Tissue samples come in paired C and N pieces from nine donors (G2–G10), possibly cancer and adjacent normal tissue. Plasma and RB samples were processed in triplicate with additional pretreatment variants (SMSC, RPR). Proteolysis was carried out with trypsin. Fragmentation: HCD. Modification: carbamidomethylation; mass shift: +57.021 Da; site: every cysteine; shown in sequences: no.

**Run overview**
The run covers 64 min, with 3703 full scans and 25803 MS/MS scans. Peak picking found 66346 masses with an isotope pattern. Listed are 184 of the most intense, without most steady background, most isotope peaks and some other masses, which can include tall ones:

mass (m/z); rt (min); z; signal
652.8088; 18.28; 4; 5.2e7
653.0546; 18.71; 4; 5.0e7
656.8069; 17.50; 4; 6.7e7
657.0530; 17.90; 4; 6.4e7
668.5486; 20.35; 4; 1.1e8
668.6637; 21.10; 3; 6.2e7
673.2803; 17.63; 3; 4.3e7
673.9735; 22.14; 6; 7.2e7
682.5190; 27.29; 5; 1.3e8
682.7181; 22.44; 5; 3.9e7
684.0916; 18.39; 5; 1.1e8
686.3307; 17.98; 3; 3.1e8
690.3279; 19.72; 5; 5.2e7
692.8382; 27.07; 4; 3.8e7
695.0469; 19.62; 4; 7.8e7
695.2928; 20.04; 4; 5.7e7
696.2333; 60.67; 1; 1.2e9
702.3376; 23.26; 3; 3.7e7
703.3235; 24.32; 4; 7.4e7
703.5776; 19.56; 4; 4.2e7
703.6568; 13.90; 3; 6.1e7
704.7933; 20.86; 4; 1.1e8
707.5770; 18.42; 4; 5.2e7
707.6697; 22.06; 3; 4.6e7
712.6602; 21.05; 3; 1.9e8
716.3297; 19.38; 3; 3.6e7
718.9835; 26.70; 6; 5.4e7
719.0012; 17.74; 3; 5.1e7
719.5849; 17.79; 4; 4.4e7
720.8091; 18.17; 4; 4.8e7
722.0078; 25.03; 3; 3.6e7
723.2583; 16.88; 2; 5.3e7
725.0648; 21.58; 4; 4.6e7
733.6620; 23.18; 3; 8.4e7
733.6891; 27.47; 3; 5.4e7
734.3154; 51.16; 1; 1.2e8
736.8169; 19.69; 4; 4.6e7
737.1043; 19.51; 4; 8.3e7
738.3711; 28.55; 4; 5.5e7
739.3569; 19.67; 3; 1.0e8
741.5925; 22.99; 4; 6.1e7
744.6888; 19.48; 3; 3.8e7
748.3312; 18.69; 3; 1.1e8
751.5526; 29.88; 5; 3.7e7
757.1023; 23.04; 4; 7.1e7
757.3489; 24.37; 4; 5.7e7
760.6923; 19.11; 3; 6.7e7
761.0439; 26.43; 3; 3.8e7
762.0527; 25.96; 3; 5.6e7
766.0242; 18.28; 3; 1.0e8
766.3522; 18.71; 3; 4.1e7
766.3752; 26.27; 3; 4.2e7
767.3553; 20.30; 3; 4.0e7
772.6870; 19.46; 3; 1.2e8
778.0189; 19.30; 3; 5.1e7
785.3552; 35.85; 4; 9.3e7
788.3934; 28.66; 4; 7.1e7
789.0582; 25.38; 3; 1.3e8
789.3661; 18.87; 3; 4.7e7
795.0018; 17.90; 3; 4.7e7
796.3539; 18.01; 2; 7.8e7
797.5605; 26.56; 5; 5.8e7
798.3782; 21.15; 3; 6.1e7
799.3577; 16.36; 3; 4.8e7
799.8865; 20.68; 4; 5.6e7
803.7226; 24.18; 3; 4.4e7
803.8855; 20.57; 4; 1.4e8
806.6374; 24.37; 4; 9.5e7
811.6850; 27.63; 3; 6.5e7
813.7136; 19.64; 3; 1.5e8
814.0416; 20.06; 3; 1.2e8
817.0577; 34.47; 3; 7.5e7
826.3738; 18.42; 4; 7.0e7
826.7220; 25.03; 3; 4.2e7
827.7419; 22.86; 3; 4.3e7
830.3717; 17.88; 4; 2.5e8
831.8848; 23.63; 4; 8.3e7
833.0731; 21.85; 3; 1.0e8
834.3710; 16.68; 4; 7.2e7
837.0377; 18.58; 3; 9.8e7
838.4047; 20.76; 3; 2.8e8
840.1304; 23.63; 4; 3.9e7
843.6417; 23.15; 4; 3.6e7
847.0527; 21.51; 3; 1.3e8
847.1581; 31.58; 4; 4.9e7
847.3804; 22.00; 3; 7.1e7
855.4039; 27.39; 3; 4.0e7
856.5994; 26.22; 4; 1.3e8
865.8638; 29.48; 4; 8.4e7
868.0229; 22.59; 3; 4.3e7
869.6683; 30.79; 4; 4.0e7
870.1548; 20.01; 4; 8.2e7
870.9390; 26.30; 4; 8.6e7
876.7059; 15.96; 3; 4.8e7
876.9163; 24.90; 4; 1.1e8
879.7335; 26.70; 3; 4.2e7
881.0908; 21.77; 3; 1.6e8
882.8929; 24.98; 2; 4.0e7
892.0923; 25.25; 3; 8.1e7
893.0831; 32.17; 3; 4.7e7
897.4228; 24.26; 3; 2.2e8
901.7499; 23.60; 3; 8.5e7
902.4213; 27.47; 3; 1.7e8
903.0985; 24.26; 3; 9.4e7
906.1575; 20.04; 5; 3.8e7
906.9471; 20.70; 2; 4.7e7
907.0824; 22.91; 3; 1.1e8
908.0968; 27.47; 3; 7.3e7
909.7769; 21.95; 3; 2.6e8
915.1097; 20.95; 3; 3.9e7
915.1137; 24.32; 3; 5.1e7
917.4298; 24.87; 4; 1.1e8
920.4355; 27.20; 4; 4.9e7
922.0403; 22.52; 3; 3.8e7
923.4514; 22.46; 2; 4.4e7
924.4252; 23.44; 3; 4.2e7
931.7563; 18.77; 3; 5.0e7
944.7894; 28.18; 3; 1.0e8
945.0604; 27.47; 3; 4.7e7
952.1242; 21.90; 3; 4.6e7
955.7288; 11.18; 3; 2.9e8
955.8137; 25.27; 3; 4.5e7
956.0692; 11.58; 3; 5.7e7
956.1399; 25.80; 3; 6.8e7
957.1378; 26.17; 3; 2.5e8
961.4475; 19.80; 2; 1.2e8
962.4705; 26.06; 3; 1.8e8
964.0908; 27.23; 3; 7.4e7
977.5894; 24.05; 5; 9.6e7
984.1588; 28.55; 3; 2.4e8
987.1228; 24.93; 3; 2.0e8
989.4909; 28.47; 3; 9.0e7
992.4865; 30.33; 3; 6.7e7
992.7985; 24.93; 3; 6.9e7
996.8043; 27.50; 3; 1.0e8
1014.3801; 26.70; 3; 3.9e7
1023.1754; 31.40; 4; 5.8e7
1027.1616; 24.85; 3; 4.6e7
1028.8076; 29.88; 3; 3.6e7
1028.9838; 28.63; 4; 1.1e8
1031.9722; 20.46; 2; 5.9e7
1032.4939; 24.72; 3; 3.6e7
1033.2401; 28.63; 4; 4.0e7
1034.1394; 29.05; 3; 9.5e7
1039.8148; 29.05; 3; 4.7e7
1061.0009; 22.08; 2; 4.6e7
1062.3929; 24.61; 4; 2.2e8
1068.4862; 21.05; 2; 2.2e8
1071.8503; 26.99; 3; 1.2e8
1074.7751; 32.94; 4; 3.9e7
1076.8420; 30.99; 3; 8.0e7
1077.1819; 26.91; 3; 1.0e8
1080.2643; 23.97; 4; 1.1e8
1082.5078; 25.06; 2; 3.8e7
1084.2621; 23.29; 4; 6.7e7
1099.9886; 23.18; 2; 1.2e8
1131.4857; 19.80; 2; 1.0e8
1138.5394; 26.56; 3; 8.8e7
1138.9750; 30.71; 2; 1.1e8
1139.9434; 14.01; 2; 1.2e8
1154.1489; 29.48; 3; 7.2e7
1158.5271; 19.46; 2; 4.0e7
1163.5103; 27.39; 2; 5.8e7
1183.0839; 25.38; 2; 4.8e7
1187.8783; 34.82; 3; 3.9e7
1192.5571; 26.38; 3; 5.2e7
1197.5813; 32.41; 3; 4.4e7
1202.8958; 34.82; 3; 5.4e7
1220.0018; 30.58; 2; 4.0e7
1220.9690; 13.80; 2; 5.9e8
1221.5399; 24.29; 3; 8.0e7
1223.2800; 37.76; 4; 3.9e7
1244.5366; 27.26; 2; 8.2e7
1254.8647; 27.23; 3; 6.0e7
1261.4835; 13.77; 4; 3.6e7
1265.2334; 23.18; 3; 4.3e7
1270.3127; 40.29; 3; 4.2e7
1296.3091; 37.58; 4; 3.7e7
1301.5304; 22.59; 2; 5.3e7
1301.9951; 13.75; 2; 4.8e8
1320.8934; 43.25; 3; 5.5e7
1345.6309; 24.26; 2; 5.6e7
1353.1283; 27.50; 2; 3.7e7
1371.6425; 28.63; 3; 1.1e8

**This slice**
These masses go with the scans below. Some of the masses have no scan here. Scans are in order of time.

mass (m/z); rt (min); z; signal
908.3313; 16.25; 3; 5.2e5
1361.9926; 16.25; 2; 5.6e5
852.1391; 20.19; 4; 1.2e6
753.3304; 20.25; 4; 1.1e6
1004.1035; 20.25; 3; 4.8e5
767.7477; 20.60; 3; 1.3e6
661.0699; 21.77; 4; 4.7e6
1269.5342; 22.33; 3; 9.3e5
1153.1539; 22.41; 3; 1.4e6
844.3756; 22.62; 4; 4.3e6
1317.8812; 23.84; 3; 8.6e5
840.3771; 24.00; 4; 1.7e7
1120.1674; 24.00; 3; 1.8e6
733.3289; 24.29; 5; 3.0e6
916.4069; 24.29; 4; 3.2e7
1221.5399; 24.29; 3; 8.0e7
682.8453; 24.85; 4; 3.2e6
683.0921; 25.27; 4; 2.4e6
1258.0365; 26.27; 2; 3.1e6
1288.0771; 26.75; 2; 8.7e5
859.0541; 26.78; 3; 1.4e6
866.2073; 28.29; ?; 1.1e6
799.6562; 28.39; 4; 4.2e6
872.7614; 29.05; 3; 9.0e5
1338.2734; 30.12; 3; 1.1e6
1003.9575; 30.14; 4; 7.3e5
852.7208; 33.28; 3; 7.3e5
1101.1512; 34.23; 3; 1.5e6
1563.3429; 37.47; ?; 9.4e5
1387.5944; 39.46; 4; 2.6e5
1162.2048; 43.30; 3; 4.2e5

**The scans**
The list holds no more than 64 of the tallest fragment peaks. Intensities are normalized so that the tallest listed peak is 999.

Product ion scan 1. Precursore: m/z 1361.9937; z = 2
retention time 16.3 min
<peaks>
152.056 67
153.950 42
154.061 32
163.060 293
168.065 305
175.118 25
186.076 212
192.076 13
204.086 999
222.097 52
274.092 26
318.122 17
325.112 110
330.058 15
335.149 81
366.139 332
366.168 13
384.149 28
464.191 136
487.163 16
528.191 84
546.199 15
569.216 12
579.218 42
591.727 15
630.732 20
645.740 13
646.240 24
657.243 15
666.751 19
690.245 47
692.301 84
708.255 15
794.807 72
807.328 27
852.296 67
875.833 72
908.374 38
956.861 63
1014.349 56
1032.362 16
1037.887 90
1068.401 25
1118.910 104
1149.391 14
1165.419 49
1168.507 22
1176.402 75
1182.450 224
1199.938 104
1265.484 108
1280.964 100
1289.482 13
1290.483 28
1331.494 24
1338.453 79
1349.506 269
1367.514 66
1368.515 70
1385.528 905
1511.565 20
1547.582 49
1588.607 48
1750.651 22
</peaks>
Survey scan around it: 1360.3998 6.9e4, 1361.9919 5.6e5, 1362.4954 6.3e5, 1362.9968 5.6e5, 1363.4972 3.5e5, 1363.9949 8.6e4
Proposed peptide: NCTDIDECR plus an N-glycan near 1541 Da; its composition is open [90%]
Fragment annotation: HexNAc-2H2O at 168.065 | y1+ at 175.118 | HexNAc-H2O at 186.076 | HexNAc at 204.086 | y2-NH3+ at 318.122 | y2+ at 335.149 | HexHexNAc at 366.139 | y3+ at 464.191 | Hex2HexNAc at 528.191 | y4+ at 579.218 | Y0++ at 591.727 | y5+ at 692.301 | Y2++ at 794.807 | y6+ at 807.328 | Y3++ at 875.833 | y7+ at 908.374 | Y4++ at 956.861 | Y5++ at 1037.887 | y8+ at 1068.401 | Y0+ at 1182.450 | Y1+ at 1385.528 | Y2+ at 1588.607 | Y3+ at 1750.651

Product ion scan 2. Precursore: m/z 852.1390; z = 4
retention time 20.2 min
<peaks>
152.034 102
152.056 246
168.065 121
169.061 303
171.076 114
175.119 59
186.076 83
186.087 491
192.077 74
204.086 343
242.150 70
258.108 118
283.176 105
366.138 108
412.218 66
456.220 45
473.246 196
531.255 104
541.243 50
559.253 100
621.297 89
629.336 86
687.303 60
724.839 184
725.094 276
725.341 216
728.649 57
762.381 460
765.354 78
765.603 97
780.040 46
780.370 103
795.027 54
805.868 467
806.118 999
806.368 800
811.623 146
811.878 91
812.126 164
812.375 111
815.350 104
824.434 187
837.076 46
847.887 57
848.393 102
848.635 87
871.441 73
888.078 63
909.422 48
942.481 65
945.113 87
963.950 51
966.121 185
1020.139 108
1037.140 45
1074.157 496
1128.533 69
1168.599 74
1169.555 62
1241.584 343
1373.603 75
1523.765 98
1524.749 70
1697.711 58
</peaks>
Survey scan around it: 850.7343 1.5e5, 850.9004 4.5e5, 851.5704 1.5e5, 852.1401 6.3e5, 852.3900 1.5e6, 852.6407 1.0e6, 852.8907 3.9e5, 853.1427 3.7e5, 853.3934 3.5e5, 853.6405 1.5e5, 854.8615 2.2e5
Proposed peptide: not identified

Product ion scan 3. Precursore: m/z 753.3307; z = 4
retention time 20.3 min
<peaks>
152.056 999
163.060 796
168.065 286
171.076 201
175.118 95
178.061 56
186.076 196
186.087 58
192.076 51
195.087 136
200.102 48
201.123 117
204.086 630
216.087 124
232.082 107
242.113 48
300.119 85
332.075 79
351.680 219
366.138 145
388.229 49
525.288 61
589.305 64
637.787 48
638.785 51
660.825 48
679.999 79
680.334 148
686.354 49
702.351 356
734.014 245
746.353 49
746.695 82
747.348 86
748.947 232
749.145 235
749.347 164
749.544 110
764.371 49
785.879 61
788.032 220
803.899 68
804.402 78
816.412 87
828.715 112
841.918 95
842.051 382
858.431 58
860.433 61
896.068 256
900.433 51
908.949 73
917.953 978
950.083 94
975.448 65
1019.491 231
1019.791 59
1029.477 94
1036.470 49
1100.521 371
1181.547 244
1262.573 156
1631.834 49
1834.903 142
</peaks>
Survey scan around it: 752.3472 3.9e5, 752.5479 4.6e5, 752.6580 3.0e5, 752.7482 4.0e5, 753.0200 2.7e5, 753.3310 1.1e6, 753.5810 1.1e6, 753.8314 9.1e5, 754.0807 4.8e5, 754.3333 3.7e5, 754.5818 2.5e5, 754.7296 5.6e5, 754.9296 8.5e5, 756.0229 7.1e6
Proposed peptide: DLGPTLAN(HexNAc2Hex6)STHHNVR [90%]
Fragment annotation: HexNAc-2H2O at 168.065 | y1+ at 175.118 | HexNAc-H2O at 186.076 | AN internal at 186.087 | a2+ at 201.123 | HexNAc at 204.086 | HexHexNAc at 366.138 | y3+ at 388.229 | y4+ at 525.288 | Y2+++ at 679.999 | Y2+++ isotope at 680.334 | y13++ at 702.351 | Y3+++ at 734.014 | Y4+++ at 788.032 | Y0++ at 816.412 | Y5+++ at 842.051 | Y1++ at 917.953 | Y2++ at 1019.491 | Y3++ at 1100.521 | Y4++ at 1181.547 | Y5++ at 1262.573 | Y0+ at 1631.834 | Y1+ at 1834.903

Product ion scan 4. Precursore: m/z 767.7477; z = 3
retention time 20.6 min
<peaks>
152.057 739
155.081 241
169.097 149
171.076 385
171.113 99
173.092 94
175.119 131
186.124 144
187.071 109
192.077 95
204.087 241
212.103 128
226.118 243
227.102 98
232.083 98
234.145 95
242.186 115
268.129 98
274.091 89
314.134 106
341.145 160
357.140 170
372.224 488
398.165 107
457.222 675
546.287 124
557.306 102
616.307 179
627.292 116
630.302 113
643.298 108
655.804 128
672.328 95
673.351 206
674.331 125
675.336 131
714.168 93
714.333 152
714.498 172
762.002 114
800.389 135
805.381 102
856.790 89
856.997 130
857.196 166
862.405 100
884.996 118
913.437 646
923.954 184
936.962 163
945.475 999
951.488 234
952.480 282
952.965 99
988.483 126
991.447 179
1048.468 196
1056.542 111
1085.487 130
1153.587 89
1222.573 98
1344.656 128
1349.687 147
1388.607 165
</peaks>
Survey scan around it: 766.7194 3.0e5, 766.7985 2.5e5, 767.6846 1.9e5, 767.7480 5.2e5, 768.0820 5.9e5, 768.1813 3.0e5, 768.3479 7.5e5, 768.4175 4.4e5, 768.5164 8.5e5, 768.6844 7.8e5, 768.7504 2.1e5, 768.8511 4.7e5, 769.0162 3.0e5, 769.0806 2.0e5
Proposed peptide: LGIKPESVQPHRPTTNPNTSK [85%]
Fragment annotation: b2+ at 171.113 | y2+ at 234.145 | y5+ at 546.287 | y6-NH3+ at 643.298 | y18+++ at 673.351 | y17-NH3++ at 936.962 | y17++ at 945.475 | y12+ at 1349.687

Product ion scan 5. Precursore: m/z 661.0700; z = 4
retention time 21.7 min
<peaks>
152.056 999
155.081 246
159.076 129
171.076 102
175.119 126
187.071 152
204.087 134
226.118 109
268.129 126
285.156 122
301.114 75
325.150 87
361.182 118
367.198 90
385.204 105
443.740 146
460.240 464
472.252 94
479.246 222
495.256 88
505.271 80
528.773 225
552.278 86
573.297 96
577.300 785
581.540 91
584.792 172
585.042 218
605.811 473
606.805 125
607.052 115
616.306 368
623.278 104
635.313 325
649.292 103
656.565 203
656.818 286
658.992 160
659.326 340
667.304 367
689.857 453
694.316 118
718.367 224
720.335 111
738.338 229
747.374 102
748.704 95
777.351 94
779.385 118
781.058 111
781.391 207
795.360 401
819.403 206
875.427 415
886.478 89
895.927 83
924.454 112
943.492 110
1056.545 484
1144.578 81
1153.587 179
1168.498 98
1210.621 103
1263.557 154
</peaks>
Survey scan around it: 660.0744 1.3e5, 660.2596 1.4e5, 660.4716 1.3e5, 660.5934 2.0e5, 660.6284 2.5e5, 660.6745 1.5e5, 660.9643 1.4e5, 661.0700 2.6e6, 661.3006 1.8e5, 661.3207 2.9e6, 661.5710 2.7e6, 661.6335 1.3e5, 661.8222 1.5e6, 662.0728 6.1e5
Proposed peptide: GEGGPP(ox)GVAGPP(ox)GGSGPAGPP(ox)GP(ox)QGVKGER [70%]
Fragment annotation: GP internal at 155.081 | a2+ at 159.076 | P(ox)G internal at 171.076 | y1+ at 175.119 | b2+ at 187.071 | AGP internal at 226.118 | GPP(ox) internal at 268.129 | QGV internal at 285.156 | b4+ at 301.114 | GGPP(ox) internal at 325.150 | y3+ at 361.182 | PP(ox)GV internal at 367.198 | y11+++ at 385.204 | y8++ at 443.740 | y14+++ at 460.240 | y9++ at 472.252 | y15+++ at 479.246 | PP(ox)GVAG internal at 495.256 | y10++ at 528.773 | y11++ at 577.300 | y12++ at 605.811 | y20+++ at 616.306 | y21+++ at 635.313 | b8-H2O+ at 649.292 | precursor-H2O++++ at 656.565 | precursor-NH3++++ at 656.818 | y22+++ at 658.992 | y22+++ isotope at 659.326 | b8+ at 667.304 | y14++ at 689.857 | y15++ at 718.367 | b9-H2O+ at 720.335 | b9+ at 738.338 | y25+++ at 748.704 | b10-H2O+ at 777.351 | y26+++ at 781.058 | y17-H2O++ at 781.391 | b10+ at 795.360 | y19++ at 875.427 | y8+ at 886.478 | y9+ at 943.492 | y10+ at 1056.545 | y11+ at 1153.587 | y12+ at 1210.621 | b16+ at 1263.557

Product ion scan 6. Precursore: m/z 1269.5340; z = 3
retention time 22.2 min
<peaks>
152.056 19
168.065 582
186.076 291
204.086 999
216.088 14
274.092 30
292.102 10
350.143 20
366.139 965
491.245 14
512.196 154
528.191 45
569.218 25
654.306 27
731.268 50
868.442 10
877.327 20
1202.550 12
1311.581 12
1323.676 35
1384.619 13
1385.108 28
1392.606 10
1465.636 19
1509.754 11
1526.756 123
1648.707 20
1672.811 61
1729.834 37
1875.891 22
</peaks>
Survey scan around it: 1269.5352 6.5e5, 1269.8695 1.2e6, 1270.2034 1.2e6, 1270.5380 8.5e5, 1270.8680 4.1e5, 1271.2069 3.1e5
Proposed peptide: IVNETLYENTK, glycosylated (about 2483 Da of glycan, composition uncertain) [90%]
Fragment annotation: HexNAc-2H2O at 168.065 | HexNAc-H2O at 186.076 | HexNAc at 204.086 | HexHexNAc at 366.139 | y4+ at 491.245 | HexHexNAcFuc at 512.196 | Hex2HexNAc at 528.191 | y5+ at 654.306 | y7+ at 868.442 | Y0+ at 1323.676 | Y1+ at 1526.756 | Y1+Fuc+ at 1672.811 | Y2+ at 1729.834 | Y2+Fuc+ at 1875.891

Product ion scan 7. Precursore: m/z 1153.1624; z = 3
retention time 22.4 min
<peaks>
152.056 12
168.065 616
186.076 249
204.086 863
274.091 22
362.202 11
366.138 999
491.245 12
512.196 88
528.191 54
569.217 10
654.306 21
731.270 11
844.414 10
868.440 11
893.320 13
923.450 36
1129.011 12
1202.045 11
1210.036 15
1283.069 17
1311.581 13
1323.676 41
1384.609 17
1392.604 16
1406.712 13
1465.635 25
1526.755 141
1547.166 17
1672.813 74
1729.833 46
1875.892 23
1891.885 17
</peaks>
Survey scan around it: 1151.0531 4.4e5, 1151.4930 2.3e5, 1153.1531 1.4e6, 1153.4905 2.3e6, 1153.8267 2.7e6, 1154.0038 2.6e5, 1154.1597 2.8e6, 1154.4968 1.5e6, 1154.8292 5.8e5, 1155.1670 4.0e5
Proposed peptide: IVN(HexNAc5Hex6Fuc1)ETLYENTK [90%]
Fragment annotation: HexNAc-2H2O at 168.065 | HexNAc-H2O at 186.076 | HexNAc at 204.086 | y3+ at 362.202 | HexHexNAc at 366.138 | y4+ at 491.245 | HexHexNAcFuc at 512.196 | Hex2HexNAc at 528.191 | y5+ at 654.306 | y7+ at 868.440 | Y0+ at 1323.676 | Y1+ at 1526.755 | Y1+Fuc+ at 1672.813 | Y2+ at 1729.833 | Y2+Fuc+ at 1875.892 | Y3+ at 1891.885

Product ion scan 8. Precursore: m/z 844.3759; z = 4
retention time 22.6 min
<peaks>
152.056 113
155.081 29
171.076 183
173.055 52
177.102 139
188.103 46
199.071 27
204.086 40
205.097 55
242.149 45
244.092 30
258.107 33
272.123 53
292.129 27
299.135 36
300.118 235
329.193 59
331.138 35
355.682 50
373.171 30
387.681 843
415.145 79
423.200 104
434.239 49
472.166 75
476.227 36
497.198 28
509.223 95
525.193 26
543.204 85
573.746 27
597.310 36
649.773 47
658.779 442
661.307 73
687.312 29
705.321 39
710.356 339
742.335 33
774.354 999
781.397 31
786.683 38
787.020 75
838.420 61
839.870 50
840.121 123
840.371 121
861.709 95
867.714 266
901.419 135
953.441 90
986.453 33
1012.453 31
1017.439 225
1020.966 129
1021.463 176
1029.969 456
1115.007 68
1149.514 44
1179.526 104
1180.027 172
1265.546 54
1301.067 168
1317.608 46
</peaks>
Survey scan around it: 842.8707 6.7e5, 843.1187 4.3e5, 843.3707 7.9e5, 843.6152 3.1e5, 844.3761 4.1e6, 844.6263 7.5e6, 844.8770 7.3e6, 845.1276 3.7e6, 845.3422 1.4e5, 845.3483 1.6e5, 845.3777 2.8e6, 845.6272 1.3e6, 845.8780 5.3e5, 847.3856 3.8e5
Proposed peptide: GFSGLDGAKGDAGPAGPKGEPGS(ph)PGEN(deam)GAPGQM(ox)GPR [35%]; or GFSGLDGAKGDAGPAGPKGEPGS(ph)PGENGAPGQM(ox)GPR via the M+1 peak [20%]
The 1 Da shift has two readings: isotope or deamidation.
Fragment annotation (best match): a2+ at 177.102 | b2+ at 205.097 | b3+ at 292.129 | y3+ at 329.193 | b4-H2O+ at 331.138 | y4+ at 476.227 | y6-CH4SO+ at 597.310 | y6+ at 661.307 | b8-H2O+ at 687.312 | b8+ at 705.321 | precursor-H2O++++ at 839.870 | precursor-NH3++++ at 840.121 | precursor-NH3++++ isotope at 840.371

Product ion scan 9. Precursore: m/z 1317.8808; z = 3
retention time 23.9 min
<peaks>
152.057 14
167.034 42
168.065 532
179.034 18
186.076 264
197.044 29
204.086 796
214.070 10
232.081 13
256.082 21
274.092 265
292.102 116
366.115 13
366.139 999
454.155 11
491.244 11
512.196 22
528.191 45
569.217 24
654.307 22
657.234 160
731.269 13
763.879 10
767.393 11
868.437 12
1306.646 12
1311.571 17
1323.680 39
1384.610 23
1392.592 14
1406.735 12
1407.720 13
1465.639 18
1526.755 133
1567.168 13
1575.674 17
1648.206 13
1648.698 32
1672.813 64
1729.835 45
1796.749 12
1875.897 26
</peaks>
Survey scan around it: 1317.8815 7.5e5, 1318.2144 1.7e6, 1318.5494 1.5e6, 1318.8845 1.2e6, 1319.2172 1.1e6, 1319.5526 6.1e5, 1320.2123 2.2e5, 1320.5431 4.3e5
Proposed peptide: IVN(HexNAc6Hex6Fuc1NeuAc1)ETLYENTK [90%]
Fragment annotation: HexNAc-2H2O at 168.065 | HexNAc-H2O at 186.076 | HexNAc at 204.086 | NeuAc-H2O at 274.092 | NeuAc at 292.102 | HexHexNAc at 366.139 | y4+ at 491.244 | HexHexNAcFuc at 512.196 | Hex2HexNAc at 528.191 | y5+ at 654.307 | HexHexNAcNeuAc at 657.234 | Y1++ at 763.879 | y6+ at 767.393 | y7+ at 868.437 | Y0+ at 1323.680 | Y1+ at 1526.755 | Y1+Fuc+ at 1672.813 | Y2+ at 1729.835 | Y2+Fuc+ at 1875.897

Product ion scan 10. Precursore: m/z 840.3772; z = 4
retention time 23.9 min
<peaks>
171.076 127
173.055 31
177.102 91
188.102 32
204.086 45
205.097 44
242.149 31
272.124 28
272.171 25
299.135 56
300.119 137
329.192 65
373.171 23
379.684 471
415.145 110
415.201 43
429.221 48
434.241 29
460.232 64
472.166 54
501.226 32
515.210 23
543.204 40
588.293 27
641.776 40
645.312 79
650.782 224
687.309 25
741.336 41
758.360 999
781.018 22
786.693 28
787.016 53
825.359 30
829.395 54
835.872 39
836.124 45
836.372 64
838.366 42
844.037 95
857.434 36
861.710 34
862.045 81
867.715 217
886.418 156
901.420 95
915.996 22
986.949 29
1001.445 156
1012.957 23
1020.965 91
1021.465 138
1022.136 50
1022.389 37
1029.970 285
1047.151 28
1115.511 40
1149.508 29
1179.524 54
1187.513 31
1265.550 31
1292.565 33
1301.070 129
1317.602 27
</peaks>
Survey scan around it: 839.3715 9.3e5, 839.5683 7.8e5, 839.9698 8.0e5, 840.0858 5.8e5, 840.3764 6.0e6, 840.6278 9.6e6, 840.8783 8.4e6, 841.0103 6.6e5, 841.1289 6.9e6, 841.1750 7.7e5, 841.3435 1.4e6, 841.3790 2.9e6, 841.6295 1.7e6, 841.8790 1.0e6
Proposed peptide: GFSGLDGAKGDAGPAGPKGEPGS(ph)PGEN(deam)GAPGQMGPR [35%]; or GFSGLDGAKGDAGPAGPKGEPGS(ph)PGENGAPGQMGPR via the M+1 peak [15%]; or GFS(ph)GLDGAKGDAGPAGPKGEPGSPGENGAPGQMGPR via the M+1 peak [5%]
Fragment annotation (best match): a2+ at 177.102 | b2+ at 205.097 | y2+ at 272.171 | y3+ at 329.192 | y4+ at 460.232 | y5+ at 588.293 | y6+ at 645.312 | b8-H2O+ at 687.309 | precursor-H2O++++ at 835.872 | precursor-NH3++++ at 836.124 | precursor-NH3++++ isotope at 836.372 | b13-H2O+ at 1115.511 | b26++ at 1187.513

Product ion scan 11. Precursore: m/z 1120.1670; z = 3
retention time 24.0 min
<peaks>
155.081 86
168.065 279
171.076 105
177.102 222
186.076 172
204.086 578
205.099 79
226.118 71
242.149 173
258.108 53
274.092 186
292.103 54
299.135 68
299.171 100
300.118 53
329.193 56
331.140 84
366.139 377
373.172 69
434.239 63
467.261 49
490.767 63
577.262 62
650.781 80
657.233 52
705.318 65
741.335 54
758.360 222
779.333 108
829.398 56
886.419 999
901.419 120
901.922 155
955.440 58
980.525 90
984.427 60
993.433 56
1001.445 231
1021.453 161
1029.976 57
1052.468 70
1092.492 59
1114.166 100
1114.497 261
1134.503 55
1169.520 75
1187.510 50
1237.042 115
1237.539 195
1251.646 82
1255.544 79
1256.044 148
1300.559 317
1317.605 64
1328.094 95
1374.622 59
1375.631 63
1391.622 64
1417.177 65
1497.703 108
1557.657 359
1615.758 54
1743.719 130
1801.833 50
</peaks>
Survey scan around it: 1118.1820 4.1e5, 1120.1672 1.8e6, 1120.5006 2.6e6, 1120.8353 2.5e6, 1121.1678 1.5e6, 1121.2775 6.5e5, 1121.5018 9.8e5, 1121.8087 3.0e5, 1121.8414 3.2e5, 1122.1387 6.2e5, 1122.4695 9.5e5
Proposed peptide: GFSGLDGAKGDAGPAGPKGEPGS(ph)PGEN(deam)GAPGQMGPR [50%]; or GFSGLDGAKGDAGPAGPKGEPGS(ph)PGENGAPGQ(deam)MGPR [5%]
Fragment annotation (best match): a2+ at 177.102 | b2+ at 205.099 | y3+ at 329.193 | b4-H2O+ at 331.140 | b6+ at 577.262 | b8+ at 705.318 | precursor-H2O+++ at 1114.166 | y11+ at 1114.497 | b26++ at 1187.510 | b29-NH3++ at 1300.559 | y30++ at 1391.622

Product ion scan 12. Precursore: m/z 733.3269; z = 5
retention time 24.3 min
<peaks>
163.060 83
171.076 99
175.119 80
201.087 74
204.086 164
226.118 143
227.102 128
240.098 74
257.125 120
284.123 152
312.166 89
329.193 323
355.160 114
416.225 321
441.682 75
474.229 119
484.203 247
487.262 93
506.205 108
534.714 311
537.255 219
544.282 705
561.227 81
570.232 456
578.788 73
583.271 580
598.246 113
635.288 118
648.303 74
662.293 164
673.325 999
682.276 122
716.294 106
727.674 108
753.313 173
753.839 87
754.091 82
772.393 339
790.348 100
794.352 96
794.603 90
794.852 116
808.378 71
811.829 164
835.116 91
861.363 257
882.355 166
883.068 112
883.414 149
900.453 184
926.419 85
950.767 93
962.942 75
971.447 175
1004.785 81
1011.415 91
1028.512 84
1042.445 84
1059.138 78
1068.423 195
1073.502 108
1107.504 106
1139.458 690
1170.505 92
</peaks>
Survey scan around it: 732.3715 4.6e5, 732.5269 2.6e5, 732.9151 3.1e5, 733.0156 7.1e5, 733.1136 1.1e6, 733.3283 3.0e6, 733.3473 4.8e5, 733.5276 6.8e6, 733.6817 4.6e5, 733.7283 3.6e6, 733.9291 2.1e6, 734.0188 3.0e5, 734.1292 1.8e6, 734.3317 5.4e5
Proposed peptide: GAHGETEAEEGAPEGAEVPQGGEETSGAQQVEGASPGR [90%]
Fragment annotation: y1+ at 175.119 | EA internal at 201.087 | PQ internal at 226.118 | PE internal at 227.102 | QQ internal at 257.125 | PEG internal at 284.123 | y3-NH3+ at 312.166 | y3+ at 329.193 | EGAP internal at 355.160 | y4+ at 416.225 | b9++ at 441.682 | PEGAE internal at 484.203 | y5+ at 487.262 | b10++ at 506.205 | b11++ at 534.714 | y6+ at 544.282 | b12-H2O++ at 561.227 | b12++ at 570.232 | y12++ at 578.788 | PEGAEV internal at 583.271 | PQGGEE internal at 598.246 | y7+ at 673.325 | b7+ at 682.276 | b8+ at 753.313 | y8+ at 772.393 | b17++ at 811.829 | b18++ at 861.363 | b9+ at 882.355 | y9+ at 900.453 | y20-NH3++ at 962.942 | y20++ at 971.447 | y10+ at 1028.512 | b11+ at 1068.423 | b12+ at 1139.458

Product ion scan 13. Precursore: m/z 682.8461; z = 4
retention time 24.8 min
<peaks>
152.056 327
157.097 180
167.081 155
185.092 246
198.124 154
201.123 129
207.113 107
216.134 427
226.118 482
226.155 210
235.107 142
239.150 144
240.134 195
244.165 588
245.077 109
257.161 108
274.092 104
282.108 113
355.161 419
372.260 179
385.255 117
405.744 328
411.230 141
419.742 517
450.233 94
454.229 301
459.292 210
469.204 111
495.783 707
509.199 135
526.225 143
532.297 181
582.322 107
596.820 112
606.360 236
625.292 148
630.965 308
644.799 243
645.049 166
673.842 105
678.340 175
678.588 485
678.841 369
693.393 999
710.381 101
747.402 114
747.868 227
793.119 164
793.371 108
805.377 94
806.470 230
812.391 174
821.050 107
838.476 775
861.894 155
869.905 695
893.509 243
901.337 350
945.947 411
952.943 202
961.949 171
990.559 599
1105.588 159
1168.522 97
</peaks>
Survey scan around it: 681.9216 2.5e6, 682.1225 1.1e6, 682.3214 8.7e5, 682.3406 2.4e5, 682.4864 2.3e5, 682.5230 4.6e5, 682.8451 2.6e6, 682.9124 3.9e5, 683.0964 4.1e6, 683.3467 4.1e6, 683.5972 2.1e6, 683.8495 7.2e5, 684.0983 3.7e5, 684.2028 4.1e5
Proposed peptide: KQKPQEVPQENGMEDPSISFSKPK [99%]
Fragment annotation: PS-CO internal at 157.097 | PS-H2O internal at 167.081 | PS internal at 185.092 | PQ-CO internal at 198.124 | SI internal at 201.123 | SF-CO internal at 207.113 | SK internal at 216.134 | PQ internal at 226.118 | y2-H2O+ at 226.155 | SF internal at 235.107 | b2-H2O+ at 239.150 | b2-NH3+ at 240.134 | y2+ at 244.165 | ED internal at 245.077 | b2+ at 257.161 | PQE internal at 355.161 | y3+ at 372.260 | b3+ at 385.255 | b7-NH3++ at 411.230 | b7++ at 419.742 | SFSK internal at 450.233 | PQEV internal at 454.229 | y4+ at 459.292 | PQEN internal at 469.204 | y9++ at 495.783 | PQENG internal at 526.225 | b9++ at 532.297 | b10++ at 596.820 | y5+ at 606.360 | y17+++ at 630.965 | b12-NH3++ at 673.842 | precursor-H2O++++ at 678.340 | precursor-NH3++++ at 678.588 | precursor-NH3++++ isotope at 678.841 | y6+ at 693.393 | b13++ at 747.868 | y7+ at 806.470 | b14++ at 812.391 | b7+ at 838.476 | b15++ at 869.905 | y8+ at 893.509 | y17++ at 945.947 | b17-H2O++ at 952.943 | b17++ at 961.949 | y9+ at 990.559 | y10+ at 1105.588

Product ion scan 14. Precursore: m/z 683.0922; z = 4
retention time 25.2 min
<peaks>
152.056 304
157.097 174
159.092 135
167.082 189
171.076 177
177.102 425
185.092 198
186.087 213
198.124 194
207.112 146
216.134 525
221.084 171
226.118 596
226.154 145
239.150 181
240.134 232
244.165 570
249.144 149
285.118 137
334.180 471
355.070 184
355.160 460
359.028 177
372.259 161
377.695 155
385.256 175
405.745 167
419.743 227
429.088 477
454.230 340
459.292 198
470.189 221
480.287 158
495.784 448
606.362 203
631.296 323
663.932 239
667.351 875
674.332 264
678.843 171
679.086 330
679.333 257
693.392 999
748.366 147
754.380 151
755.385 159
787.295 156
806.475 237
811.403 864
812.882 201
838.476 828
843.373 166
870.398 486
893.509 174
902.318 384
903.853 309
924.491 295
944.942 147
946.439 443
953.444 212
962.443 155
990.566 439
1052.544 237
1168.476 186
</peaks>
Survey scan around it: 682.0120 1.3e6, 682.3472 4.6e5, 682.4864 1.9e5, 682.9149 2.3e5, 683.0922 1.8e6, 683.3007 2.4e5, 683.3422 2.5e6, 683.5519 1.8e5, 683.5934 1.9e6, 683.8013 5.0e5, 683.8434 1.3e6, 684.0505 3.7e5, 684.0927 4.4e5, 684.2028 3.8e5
Against scan 13, the neutral mass is about 0.98 Da heavier. The peaks in common include that scan's y3+, y4+, y5+, y6+, y7+, y8+, y9+ and y9++. Moved by the same mass, divided by the ion's charge: that scan's b13++ to 748.366, b14++ to 812.882, b15++ to 870.398, b17++ to 962.443, y17++ to 946.439.
Proposed peptide: KQKPQEVPQEN(deam)GMEDPSISFSKPK [98%]
Fragment annotation: y2-H2O+ at 226.154 | b2-H2O+ at 239.150 | b2-NH3+ at 240.134 | y2+ at 244.165 | PQE internal at 355.160 | y3+ at 372.259 | b3+ at 385.256 | b7++ at 419.743 | PQEV internal at 454.230 | y4+ at 459.292 | PQEN(deam) internal at 470.189 | y9++ at 495.784 | y5+ at 606.362 | y17+++ at 631.296 | b12-NH3++ at 674.332 | y6+ at 693.392 | b13++ at 748.366 | y7+ at 806.475 | b14++ at 812.882 | b7+ at 838.476 | b15++ at 870.398 | y8+ at 893.509 | y17++ at 946.439 | b17-H2O++ at 953.444 | b17++ at 962.443 | y9+ at 990.566

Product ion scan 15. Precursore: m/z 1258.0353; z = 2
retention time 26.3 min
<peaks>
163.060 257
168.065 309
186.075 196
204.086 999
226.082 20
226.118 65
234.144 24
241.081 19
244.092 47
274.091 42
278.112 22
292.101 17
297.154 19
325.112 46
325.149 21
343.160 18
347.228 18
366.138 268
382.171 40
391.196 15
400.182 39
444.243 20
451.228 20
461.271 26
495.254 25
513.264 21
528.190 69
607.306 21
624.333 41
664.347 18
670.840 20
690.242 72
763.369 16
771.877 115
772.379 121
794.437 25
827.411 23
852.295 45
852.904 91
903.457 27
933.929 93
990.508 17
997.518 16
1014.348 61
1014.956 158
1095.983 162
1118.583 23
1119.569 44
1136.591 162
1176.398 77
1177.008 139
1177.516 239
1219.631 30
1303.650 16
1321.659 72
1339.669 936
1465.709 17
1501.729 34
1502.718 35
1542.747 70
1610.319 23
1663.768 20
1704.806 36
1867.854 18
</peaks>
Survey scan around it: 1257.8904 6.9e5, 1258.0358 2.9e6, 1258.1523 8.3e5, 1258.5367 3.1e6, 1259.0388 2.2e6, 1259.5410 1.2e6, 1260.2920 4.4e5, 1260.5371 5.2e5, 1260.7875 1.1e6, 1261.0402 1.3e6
Proposed peptide: ENVGIYNLSK carrying about 1378 Da of N-glycan of unsettled composition [90%]
Fragment annotation: HexNAc-2H2O at 168.065 | HexNAc-H2O at 186.075 | HexNAc at 204.086 | b2-H2O+ at 226.082 | y2+ at 234.144 | b2+ at 244.092 | YN internal at 278.112 | b3-H2O+ at 325.149 | b3+ at 343.160 | y3+ at 347.228 | HexHexNAc at 366.138 | b4-H2O+ at 382.171 | IYN internal at 391.196 | b4+ at 400.182 | y4-NH3+ at 444.243 | y4+ at 461.271 | b5-H2O+ at 495.254 | b5+ at 513.264 | Hex2HexNAc at 528.190 | y5-NH3+ at 607.306 | y5+ at 624.333 | Y2++ at 771.877 | Y2++ isotope at 772.379 | y7+ at 794.437 | Y3++ at 852.904 | b8+ at 903.457 | Y4++ at 933.929 | Y5++ at 1014.956 | Y0+ at 1136.591 | Y1+ at 1339.669 | Y2+ at 1542.747 | Y3+ at 1704.806

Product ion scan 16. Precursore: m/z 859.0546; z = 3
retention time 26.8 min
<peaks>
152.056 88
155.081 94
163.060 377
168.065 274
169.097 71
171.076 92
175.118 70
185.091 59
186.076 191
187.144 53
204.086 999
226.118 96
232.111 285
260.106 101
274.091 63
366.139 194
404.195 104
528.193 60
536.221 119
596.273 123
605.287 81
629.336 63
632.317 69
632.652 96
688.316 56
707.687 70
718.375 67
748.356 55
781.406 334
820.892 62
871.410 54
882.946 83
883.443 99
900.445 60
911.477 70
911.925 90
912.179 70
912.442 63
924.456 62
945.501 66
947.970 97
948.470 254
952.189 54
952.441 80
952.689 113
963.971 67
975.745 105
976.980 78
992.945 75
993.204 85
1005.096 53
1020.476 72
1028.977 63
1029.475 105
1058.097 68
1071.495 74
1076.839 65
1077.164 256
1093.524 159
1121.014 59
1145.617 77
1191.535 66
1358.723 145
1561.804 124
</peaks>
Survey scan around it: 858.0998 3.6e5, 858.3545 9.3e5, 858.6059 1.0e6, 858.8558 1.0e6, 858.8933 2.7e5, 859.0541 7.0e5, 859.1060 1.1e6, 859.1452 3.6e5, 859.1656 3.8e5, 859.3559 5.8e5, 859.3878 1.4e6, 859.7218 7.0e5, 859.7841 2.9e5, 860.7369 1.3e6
Proposed peptide: NVTVNILNDQTK, glycosylated (about 1216 Da of glycan, composition uncertain) [90%]
Fragment annotation: HexNAc-2H2O at 168.065 | HexNAc-H2O at 186.076 | HexNAc at 204.086 | HexHexNAc at 366.139 | Hex2HexNAc at 528.193 | y5+ at 605.287 | y6+ at 718.375 | Y1++ at 781.406 | Y2++ at 882.946 | Y2++ isotope at 883.443 | y8+ at 945.501 | Y3++ at 963.971 | y10+ at 1145.617 | Y0+ at 1358.723 | Y1+ at 1561.804

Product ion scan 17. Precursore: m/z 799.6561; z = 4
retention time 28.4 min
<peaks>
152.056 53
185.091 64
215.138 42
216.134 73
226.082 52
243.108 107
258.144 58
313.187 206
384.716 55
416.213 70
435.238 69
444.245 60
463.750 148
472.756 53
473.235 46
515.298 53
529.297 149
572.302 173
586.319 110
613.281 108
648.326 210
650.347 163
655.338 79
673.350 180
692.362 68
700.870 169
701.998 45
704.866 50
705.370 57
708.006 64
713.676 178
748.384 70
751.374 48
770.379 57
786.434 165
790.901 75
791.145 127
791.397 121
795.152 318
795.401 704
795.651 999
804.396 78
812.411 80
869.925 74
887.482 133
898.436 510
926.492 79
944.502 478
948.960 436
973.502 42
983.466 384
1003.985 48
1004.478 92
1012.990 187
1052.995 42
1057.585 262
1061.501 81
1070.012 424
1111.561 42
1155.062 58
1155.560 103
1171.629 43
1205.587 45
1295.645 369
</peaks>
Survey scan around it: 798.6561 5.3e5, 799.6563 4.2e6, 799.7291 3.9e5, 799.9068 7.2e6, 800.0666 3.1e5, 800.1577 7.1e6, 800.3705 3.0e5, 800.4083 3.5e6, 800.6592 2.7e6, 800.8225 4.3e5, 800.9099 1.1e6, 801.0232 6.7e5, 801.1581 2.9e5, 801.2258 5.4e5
Proposed peptide: KATDGVTLTGINQTGDQSLPSKPSSVSSYEK [99%]
Fragment annotation: PS internal at 185.091 | TL internal at 215.138 | SK internal at 216.134 | NQ internal at 243.108 | y2-H2O+ at 258.144 | PSK internal at 313.187 | b8-H2O++ at 384.716 | b4+ at 416.213 | b9-H2O++ at 435.238 | b9++ at 444.245 | b10-H2O++ at 463.750 | b10++ at 472.756 | b5+ at 473.235 | b11++ at 529.297 | b6+ at 572.302 | b12++ at 586.319 | y5+ at 613.281 | y12++ at 648.326 | b13++ at 650.347 | b7-H2O+ at 655.338 | b7+ at 673.350 | b14-NH3++ at 692.362 | b14++ at 700.870 | y13++ at 704.866 | y13++ isotope at 705.370 | y20+++ at 713.676 | y14++ at 748.384 | y21+++ at 751.374 | y22+++ at 770.379 | b8+ at 786.434 | precursor-H2O++++ at 795.152 | precursor-NH3++++ at 795.401 | precursor-NH3++++ isotope at 795.651 | y15++ at 812.411 | y16++ at 869.925 | b9+ at 887.482 | y17++ at 898.436 | b10-H2O+ at 926.492 | b10+ at 944.502 | y18++ at 948.960 | y9+ at 983.466 | y19-H2O++ at 1003.985 | y19-NH3++ at 1004.478 | y19++ at 1012.990 | b11+ at 1057.585 | y20-NH3++ at 1061.501 | y20++ at 1070.012 | y10+ at 1111.561 | y22++ at 1155.062 | y22++ isotope at 1155.560 | b12+ at 1171.629 | y23++ at 1205.587 | y12+ at 1295.645

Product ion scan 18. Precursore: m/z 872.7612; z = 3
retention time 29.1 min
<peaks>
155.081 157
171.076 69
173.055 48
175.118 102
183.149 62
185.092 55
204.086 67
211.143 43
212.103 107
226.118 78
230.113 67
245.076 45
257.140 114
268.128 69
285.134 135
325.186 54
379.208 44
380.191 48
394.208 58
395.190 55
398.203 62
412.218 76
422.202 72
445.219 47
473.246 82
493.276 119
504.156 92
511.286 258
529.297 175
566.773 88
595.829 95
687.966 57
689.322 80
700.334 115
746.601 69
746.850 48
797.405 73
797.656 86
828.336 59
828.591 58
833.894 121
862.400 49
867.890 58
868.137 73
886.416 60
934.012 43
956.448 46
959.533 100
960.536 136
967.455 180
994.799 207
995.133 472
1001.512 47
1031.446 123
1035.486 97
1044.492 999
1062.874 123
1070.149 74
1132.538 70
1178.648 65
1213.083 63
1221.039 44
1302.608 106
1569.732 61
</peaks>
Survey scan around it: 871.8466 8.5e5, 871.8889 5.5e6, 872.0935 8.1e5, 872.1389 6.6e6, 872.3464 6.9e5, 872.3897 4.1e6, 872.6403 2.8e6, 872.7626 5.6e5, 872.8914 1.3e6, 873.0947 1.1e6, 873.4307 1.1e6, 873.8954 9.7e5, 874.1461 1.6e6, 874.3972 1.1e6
Proposed peptide: QTISVPGPP(ox)GPP(ox)GPP(ox)GPP(ox)GTMGASSGVR [30%]; or QTISVPGPP(ox)GPP(ox)GPP(ox)GPPGTM(ox)GASSGVR [5%]
Too few site-determining ions to place the modification firmly.
Fragment annotation (best match): PG internal at 155.081 | P(ox)G internal at 171.076 | y1+ at 175.118 | b2-H2O+ at 212.103 | b2+ at 230.113 | GPP(ox) internal at 268.128 | b3-H2O+ at 325.186 | b4-H2O+ at 412.218 | PGPP(ox)G internal at 422.202 | b5-H2O+ at 511.286 | b5+ at 529.297 | y12++ at 566.773 | y15++ at 700.334 | y18++ at 833.894 | y19++ at 862.400 | y21++ at 967.455 | y11+ at 1035.486 | y23++ at 1044.492 | y12+ at 1132.538 | y14+ at 1302.608 | y17+ at 1569.732

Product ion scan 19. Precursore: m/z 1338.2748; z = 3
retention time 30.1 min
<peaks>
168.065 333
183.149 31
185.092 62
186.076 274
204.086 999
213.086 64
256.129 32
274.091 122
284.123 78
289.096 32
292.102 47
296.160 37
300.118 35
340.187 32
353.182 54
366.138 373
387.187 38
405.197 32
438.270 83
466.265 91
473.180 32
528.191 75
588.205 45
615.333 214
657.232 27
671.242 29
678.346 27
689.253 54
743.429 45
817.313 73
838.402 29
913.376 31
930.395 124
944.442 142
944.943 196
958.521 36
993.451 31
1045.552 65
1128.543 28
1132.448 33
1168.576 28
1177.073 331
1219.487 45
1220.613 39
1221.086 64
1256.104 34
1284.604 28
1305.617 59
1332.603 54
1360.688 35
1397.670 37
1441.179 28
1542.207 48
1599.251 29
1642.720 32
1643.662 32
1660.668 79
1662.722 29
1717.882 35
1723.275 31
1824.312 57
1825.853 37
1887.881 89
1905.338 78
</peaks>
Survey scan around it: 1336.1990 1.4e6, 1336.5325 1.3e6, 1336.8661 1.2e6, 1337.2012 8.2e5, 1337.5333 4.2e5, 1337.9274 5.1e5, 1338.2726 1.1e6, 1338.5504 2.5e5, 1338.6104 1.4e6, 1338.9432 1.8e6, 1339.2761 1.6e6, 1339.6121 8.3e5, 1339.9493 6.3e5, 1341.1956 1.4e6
Proposed peptide: DPSCQTQISDSPADASPPTGLPDAEDSEVSSQKPIEEK [99%]
Fragment annotation: a2+ at 185.092 | b2+ at 213.086 | SPA internal at 256.129 | PAD internal at 284.123 | PPT internal at 296.160 | b3+ at 300.118 | PIE internal at 340.187 | ASPP internal at 353.182 | y3-H2O+ at 387.187 | y3+ at 405.197 | PPTGL internal at 466.265 | PSCQ internal at 473.180 | PDAED internal at 528.191 | b5+ at 588.205 | y5+ at 615.333 | b6-H2O+ at 671.242 | b6+ at 689.253 | y6+ at 743.429 | b7+ at 817.313 | y15++ at 838.402 | b8-NH3+ at 913.376 | b8+ at 930.395 | y17++ at 944.442 | y17++ isotope at 944.943 | y8+ at 958.521 | y9+ at 1045.552 | y21++ at 1128.543 | b10+ at 1132.448 | y22++ at 1177.073 | b11+ at 1219.487 | y24++ at 1256.104 | precursor-NH3+++ at 1332.603 | y12+ at 1360.688 | y27++ at 1397.670 | y28++ at 1441.179 | y30++ at 1542.207 | b16+ at 1660.668 | y17+ at 1887.881

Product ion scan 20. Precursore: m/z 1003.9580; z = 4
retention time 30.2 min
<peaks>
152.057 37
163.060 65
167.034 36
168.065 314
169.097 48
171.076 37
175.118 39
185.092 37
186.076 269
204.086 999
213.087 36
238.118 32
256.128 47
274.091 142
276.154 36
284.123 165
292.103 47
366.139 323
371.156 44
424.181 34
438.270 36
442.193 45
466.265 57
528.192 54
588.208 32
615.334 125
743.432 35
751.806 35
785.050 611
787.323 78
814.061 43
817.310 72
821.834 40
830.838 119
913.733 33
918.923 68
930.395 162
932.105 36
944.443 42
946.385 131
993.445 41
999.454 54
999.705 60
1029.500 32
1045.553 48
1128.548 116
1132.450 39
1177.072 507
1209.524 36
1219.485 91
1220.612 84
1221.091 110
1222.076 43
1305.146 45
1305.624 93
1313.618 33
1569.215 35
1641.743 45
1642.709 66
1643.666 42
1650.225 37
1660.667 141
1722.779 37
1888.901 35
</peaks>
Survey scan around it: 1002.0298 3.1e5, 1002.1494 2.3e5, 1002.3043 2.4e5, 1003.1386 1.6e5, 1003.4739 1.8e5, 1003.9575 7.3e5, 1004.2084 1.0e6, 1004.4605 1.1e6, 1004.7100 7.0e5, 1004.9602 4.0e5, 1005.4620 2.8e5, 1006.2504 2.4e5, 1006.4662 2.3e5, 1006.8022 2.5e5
Same neutral mass as scan 19, in a different charge state and at about the same time. The peaks in common include scan 19's b11+, b16+, y5+, y6+, y9+, y17++, y21++ and y22++.
Proposed peptide: DPSCQTQISDSPADASPPTGLPDAEDSEVSSQKPIEEK [90%]
Fragment annotation: a2+ at 185.092 | b2+ at 213.087 | SPA-H2O internal at 238.118 | SPA internal at 256.128 | y2+ at 276.154 | PAD internal at 284.123 | DSPA internal at 371.156 | PADAS internal at 442.193 | PPTGL internal at 466.265 | PDAED internal at 528.192 | b5+ at 588.208 | y5+ at 615.334 | y6+ at 743.432 | y22+++ at 785.050 | y23+++ at 814.061 | b7+ at 817.310 | b8+ at 930.395 | y27+++ at 932.105 | y17++ at 944.443 | y29+++ at 999.454 | precursor-NH3++++ at 999.705 | y19++ at 1029.500 | y9+ at 1045.553 | y21++ at 1128.548 | b10+ at 1132.450 | y22++ at 1177.072 | b11+ at 1219.485 | y25++ at 1313.618 | b16-NH3+ at 1643.666 | b16+ at 1660.667

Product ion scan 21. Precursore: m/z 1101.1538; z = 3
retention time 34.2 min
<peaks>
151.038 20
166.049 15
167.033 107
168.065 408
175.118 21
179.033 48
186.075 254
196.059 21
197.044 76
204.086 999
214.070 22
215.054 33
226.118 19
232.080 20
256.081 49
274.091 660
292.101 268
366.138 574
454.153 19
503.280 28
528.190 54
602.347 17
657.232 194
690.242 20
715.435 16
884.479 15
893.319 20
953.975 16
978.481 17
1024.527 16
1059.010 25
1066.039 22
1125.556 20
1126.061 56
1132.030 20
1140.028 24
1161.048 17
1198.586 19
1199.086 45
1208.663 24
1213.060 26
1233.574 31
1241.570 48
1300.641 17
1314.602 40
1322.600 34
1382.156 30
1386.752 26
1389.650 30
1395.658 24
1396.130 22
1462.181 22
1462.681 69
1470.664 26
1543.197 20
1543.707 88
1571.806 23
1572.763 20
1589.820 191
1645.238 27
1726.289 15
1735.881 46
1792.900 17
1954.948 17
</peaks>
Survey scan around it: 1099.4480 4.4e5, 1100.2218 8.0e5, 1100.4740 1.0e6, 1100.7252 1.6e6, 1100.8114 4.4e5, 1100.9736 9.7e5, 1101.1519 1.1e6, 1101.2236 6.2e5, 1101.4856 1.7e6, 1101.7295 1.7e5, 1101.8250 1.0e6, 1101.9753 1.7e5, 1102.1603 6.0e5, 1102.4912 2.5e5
Proposed peptide: EVNDTLLVNELK carrying about 1915 Da of N-glycan of unsettled composition [90%]
Fragment annotation: HexNAc-2H2O at 168.065 | HexNAc-H2O at 186.075 | HexNAc at 204.086 | HexHexNAc at 366.138 | y4+ at 503.280 | Hex2HexNAc at 528.190 | y5+ at 602.347 | y6+ at 715.435 | b8+ at 884.479 | Y4++ at 1059.010 | Y5++ at 1140.028 | Y0+ at 1386.752 | Y1+ at 1589.820 | Y1+Fuc+ at 1735.881 | Y2+ at 1792.900 | Y3+ at 1954.948

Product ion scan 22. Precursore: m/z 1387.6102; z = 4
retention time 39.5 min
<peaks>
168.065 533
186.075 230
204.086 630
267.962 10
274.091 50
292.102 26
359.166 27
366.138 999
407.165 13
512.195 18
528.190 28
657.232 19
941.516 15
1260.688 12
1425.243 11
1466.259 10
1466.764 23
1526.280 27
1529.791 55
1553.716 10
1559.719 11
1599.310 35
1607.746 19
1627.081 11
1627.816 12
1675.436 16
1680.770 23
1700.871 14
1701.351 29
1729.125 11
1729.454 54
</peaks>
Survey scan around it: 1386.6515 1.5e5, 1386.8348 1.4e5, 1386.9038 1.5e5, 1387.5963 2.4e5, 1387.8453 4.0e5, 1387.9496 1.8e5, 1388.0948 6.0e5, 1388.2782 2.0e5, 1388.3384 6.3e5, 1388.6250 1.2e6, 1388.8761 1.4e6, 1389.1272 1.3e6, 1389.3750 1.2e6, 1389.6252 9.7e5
Proposed peptide: unknown

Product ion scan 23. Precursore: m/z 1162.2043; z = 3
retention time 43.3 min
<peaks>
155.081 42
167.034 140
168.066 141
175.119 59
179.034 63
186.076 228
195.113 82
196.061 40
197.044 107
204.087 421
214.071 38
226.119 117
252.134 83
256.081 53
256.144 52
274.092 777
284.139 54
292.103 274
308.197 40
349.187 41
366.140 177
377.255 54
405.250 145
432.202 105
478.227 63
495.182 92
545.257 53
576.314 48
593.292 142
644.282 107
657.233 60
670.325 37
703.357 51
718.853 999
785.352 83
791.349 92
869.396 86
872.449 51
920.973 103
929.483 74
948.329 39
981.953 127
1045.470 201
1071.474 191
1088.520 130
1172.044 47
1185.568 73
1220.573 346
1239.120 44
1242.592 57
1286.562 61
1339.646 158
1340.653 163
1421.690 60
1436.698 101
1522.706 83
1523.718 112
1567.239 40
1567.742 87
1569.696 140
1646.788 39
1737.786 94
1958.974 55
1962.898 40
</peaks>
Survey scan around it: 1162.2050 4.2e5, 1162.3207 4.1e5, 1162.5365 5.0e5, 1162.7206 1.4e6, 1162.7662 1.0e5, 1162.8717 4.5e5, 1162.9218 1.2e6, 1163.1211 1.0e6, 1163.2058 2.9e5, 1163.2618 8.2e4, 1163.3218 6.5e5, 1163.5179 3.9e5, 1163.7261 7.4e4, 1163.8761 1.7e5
Proposed peptide: GVSS(ph)PIAGPAQPPPWPQPAPWSQPAFYDSSER [60%]; or GVS(ph)SPIAGPAQPPPWPQPAPWSQPAFYDSSER [25%]
Too few site-determining ions to place the modification firmly.
Fragment annotation (best match): y1+ at 175.119 | b3-H2O+ at 226.119 | y4+ at 478.227 | PPPWPQ internal at 703.357 | y13++ at 785.352 | y15++ at 869.396 | y17++ at 981.953 | b11+ at 1045.470 | y9+ at 1071.474 | y20++ at 1172.044 | y21++ at 1220.573 | y11+ at 1286.562 | b15+ at 1522.706 | b15+ isotope at 1523.718 | y13+ at 1569.696 | y15+ at 1737.786 | y17+ at 1962.898

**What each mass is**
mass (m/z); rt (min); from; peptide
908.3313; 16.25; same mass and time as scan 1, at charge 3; NCTDIDECR plus an N-glycan near 1541 Da; its composition is open
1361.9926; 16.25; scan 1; NCTDIDECR carrying about 1541 Da of N-glycan of unsettled composition
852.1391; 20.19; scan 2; no label
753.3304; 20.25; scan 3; DLGPTLAN(HexNAc2Hex6)STHHNVR
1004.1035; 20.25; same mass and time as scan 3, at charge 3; DLGPTLAN(HexNAc2Hex6)STHHNVR
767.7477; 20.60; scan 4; LGIKPESVQPHRPTTNPNTSK
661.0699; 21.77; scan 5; GEGGPP(ox)GVAGPP(ox)GGSGPAGPP(ox)GP(ox)QGVKGER (uncertain)
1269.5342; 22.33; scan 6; IVNETLYENTK with an N-glycan of about 2483 Da, composition not settled
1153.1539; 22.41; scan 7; IVN(HexNAc5Hex6Fuc1)ETLYENTK
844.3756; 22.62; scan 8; GFSGLDGAKGDAGPAGPKGEPGS(ph)PGEN(deam)GAPGQM(ox)GPR (only a guess)
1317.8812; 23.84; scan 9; IVN(HexNAc6Hex6Fuc1NeuAc1)ETLYENTK
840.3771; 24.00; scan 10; GFSGLDGAKGDAGPAGPKGEPGS(ph)PGEN(deam)GAPGQMGPR (only a guess)
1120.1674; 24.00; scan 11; GFSGLDGAKGDAGPAGPKGEPGS(ph)PGEN(deam)GAPGQMGPR (uncertain)
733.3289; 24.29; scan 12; GAHGETEAEEGAPEGAEVPQGGEETSGAQQVEGASPGR
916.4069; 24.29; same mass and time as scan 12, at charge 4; GAHGETEAEEGAPEGAEVPQGGEETSGAQQVEGASPGR
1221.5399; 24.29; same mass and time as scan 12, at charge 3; GAHGETEAEEGAPEGAEVPQGGEETSGAQQVEGASPGR
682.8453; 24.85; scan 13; KQKPQEVPQENGMEDPSISFSKPK
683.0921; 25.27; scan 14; KQKPQEVPQEN(deam)GMEDPSISFSKPK
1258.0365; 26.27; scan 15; ENVGIYNLSK with an N-glycan of about 1378 Da, composition not settled
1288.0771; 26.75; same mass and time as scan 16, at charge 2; NVTVNILNDQTK with an N-glycan of about 1216 Da, composition not settled
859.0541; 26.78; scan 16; NVTVNILNDQTK with an N-glycan of about 1216 Da, composition not settled
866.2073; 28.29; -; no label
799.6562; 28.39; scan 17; KATDGVTLTGINQTGDQSLPSKPSSVSSYEK
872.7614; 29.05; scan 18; QTISVPGPP(ox)GPP(ox)GPP(ox)GPP(ox)GTMGASSGVR (only a guess)
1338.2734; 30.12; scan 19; DPSCQTQISDSPADASPPTGLPDAEDSEVSSQKPIEEK
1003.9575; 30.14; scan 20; DPSCQTQISDSPADASPPTGLPDAEDSEVSSQKPIEEK
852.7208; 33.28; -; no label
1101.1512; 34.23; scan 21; EVNDTLLVNELK carrying about 1915 Da of N-glycan of unsettled composition
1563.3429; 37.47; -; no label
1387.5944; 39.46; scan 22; no label
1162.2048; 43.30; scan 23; GVSS(ph)PIAGPAQPPPWPQPAPWSQPAFYDSSER (site uncertain)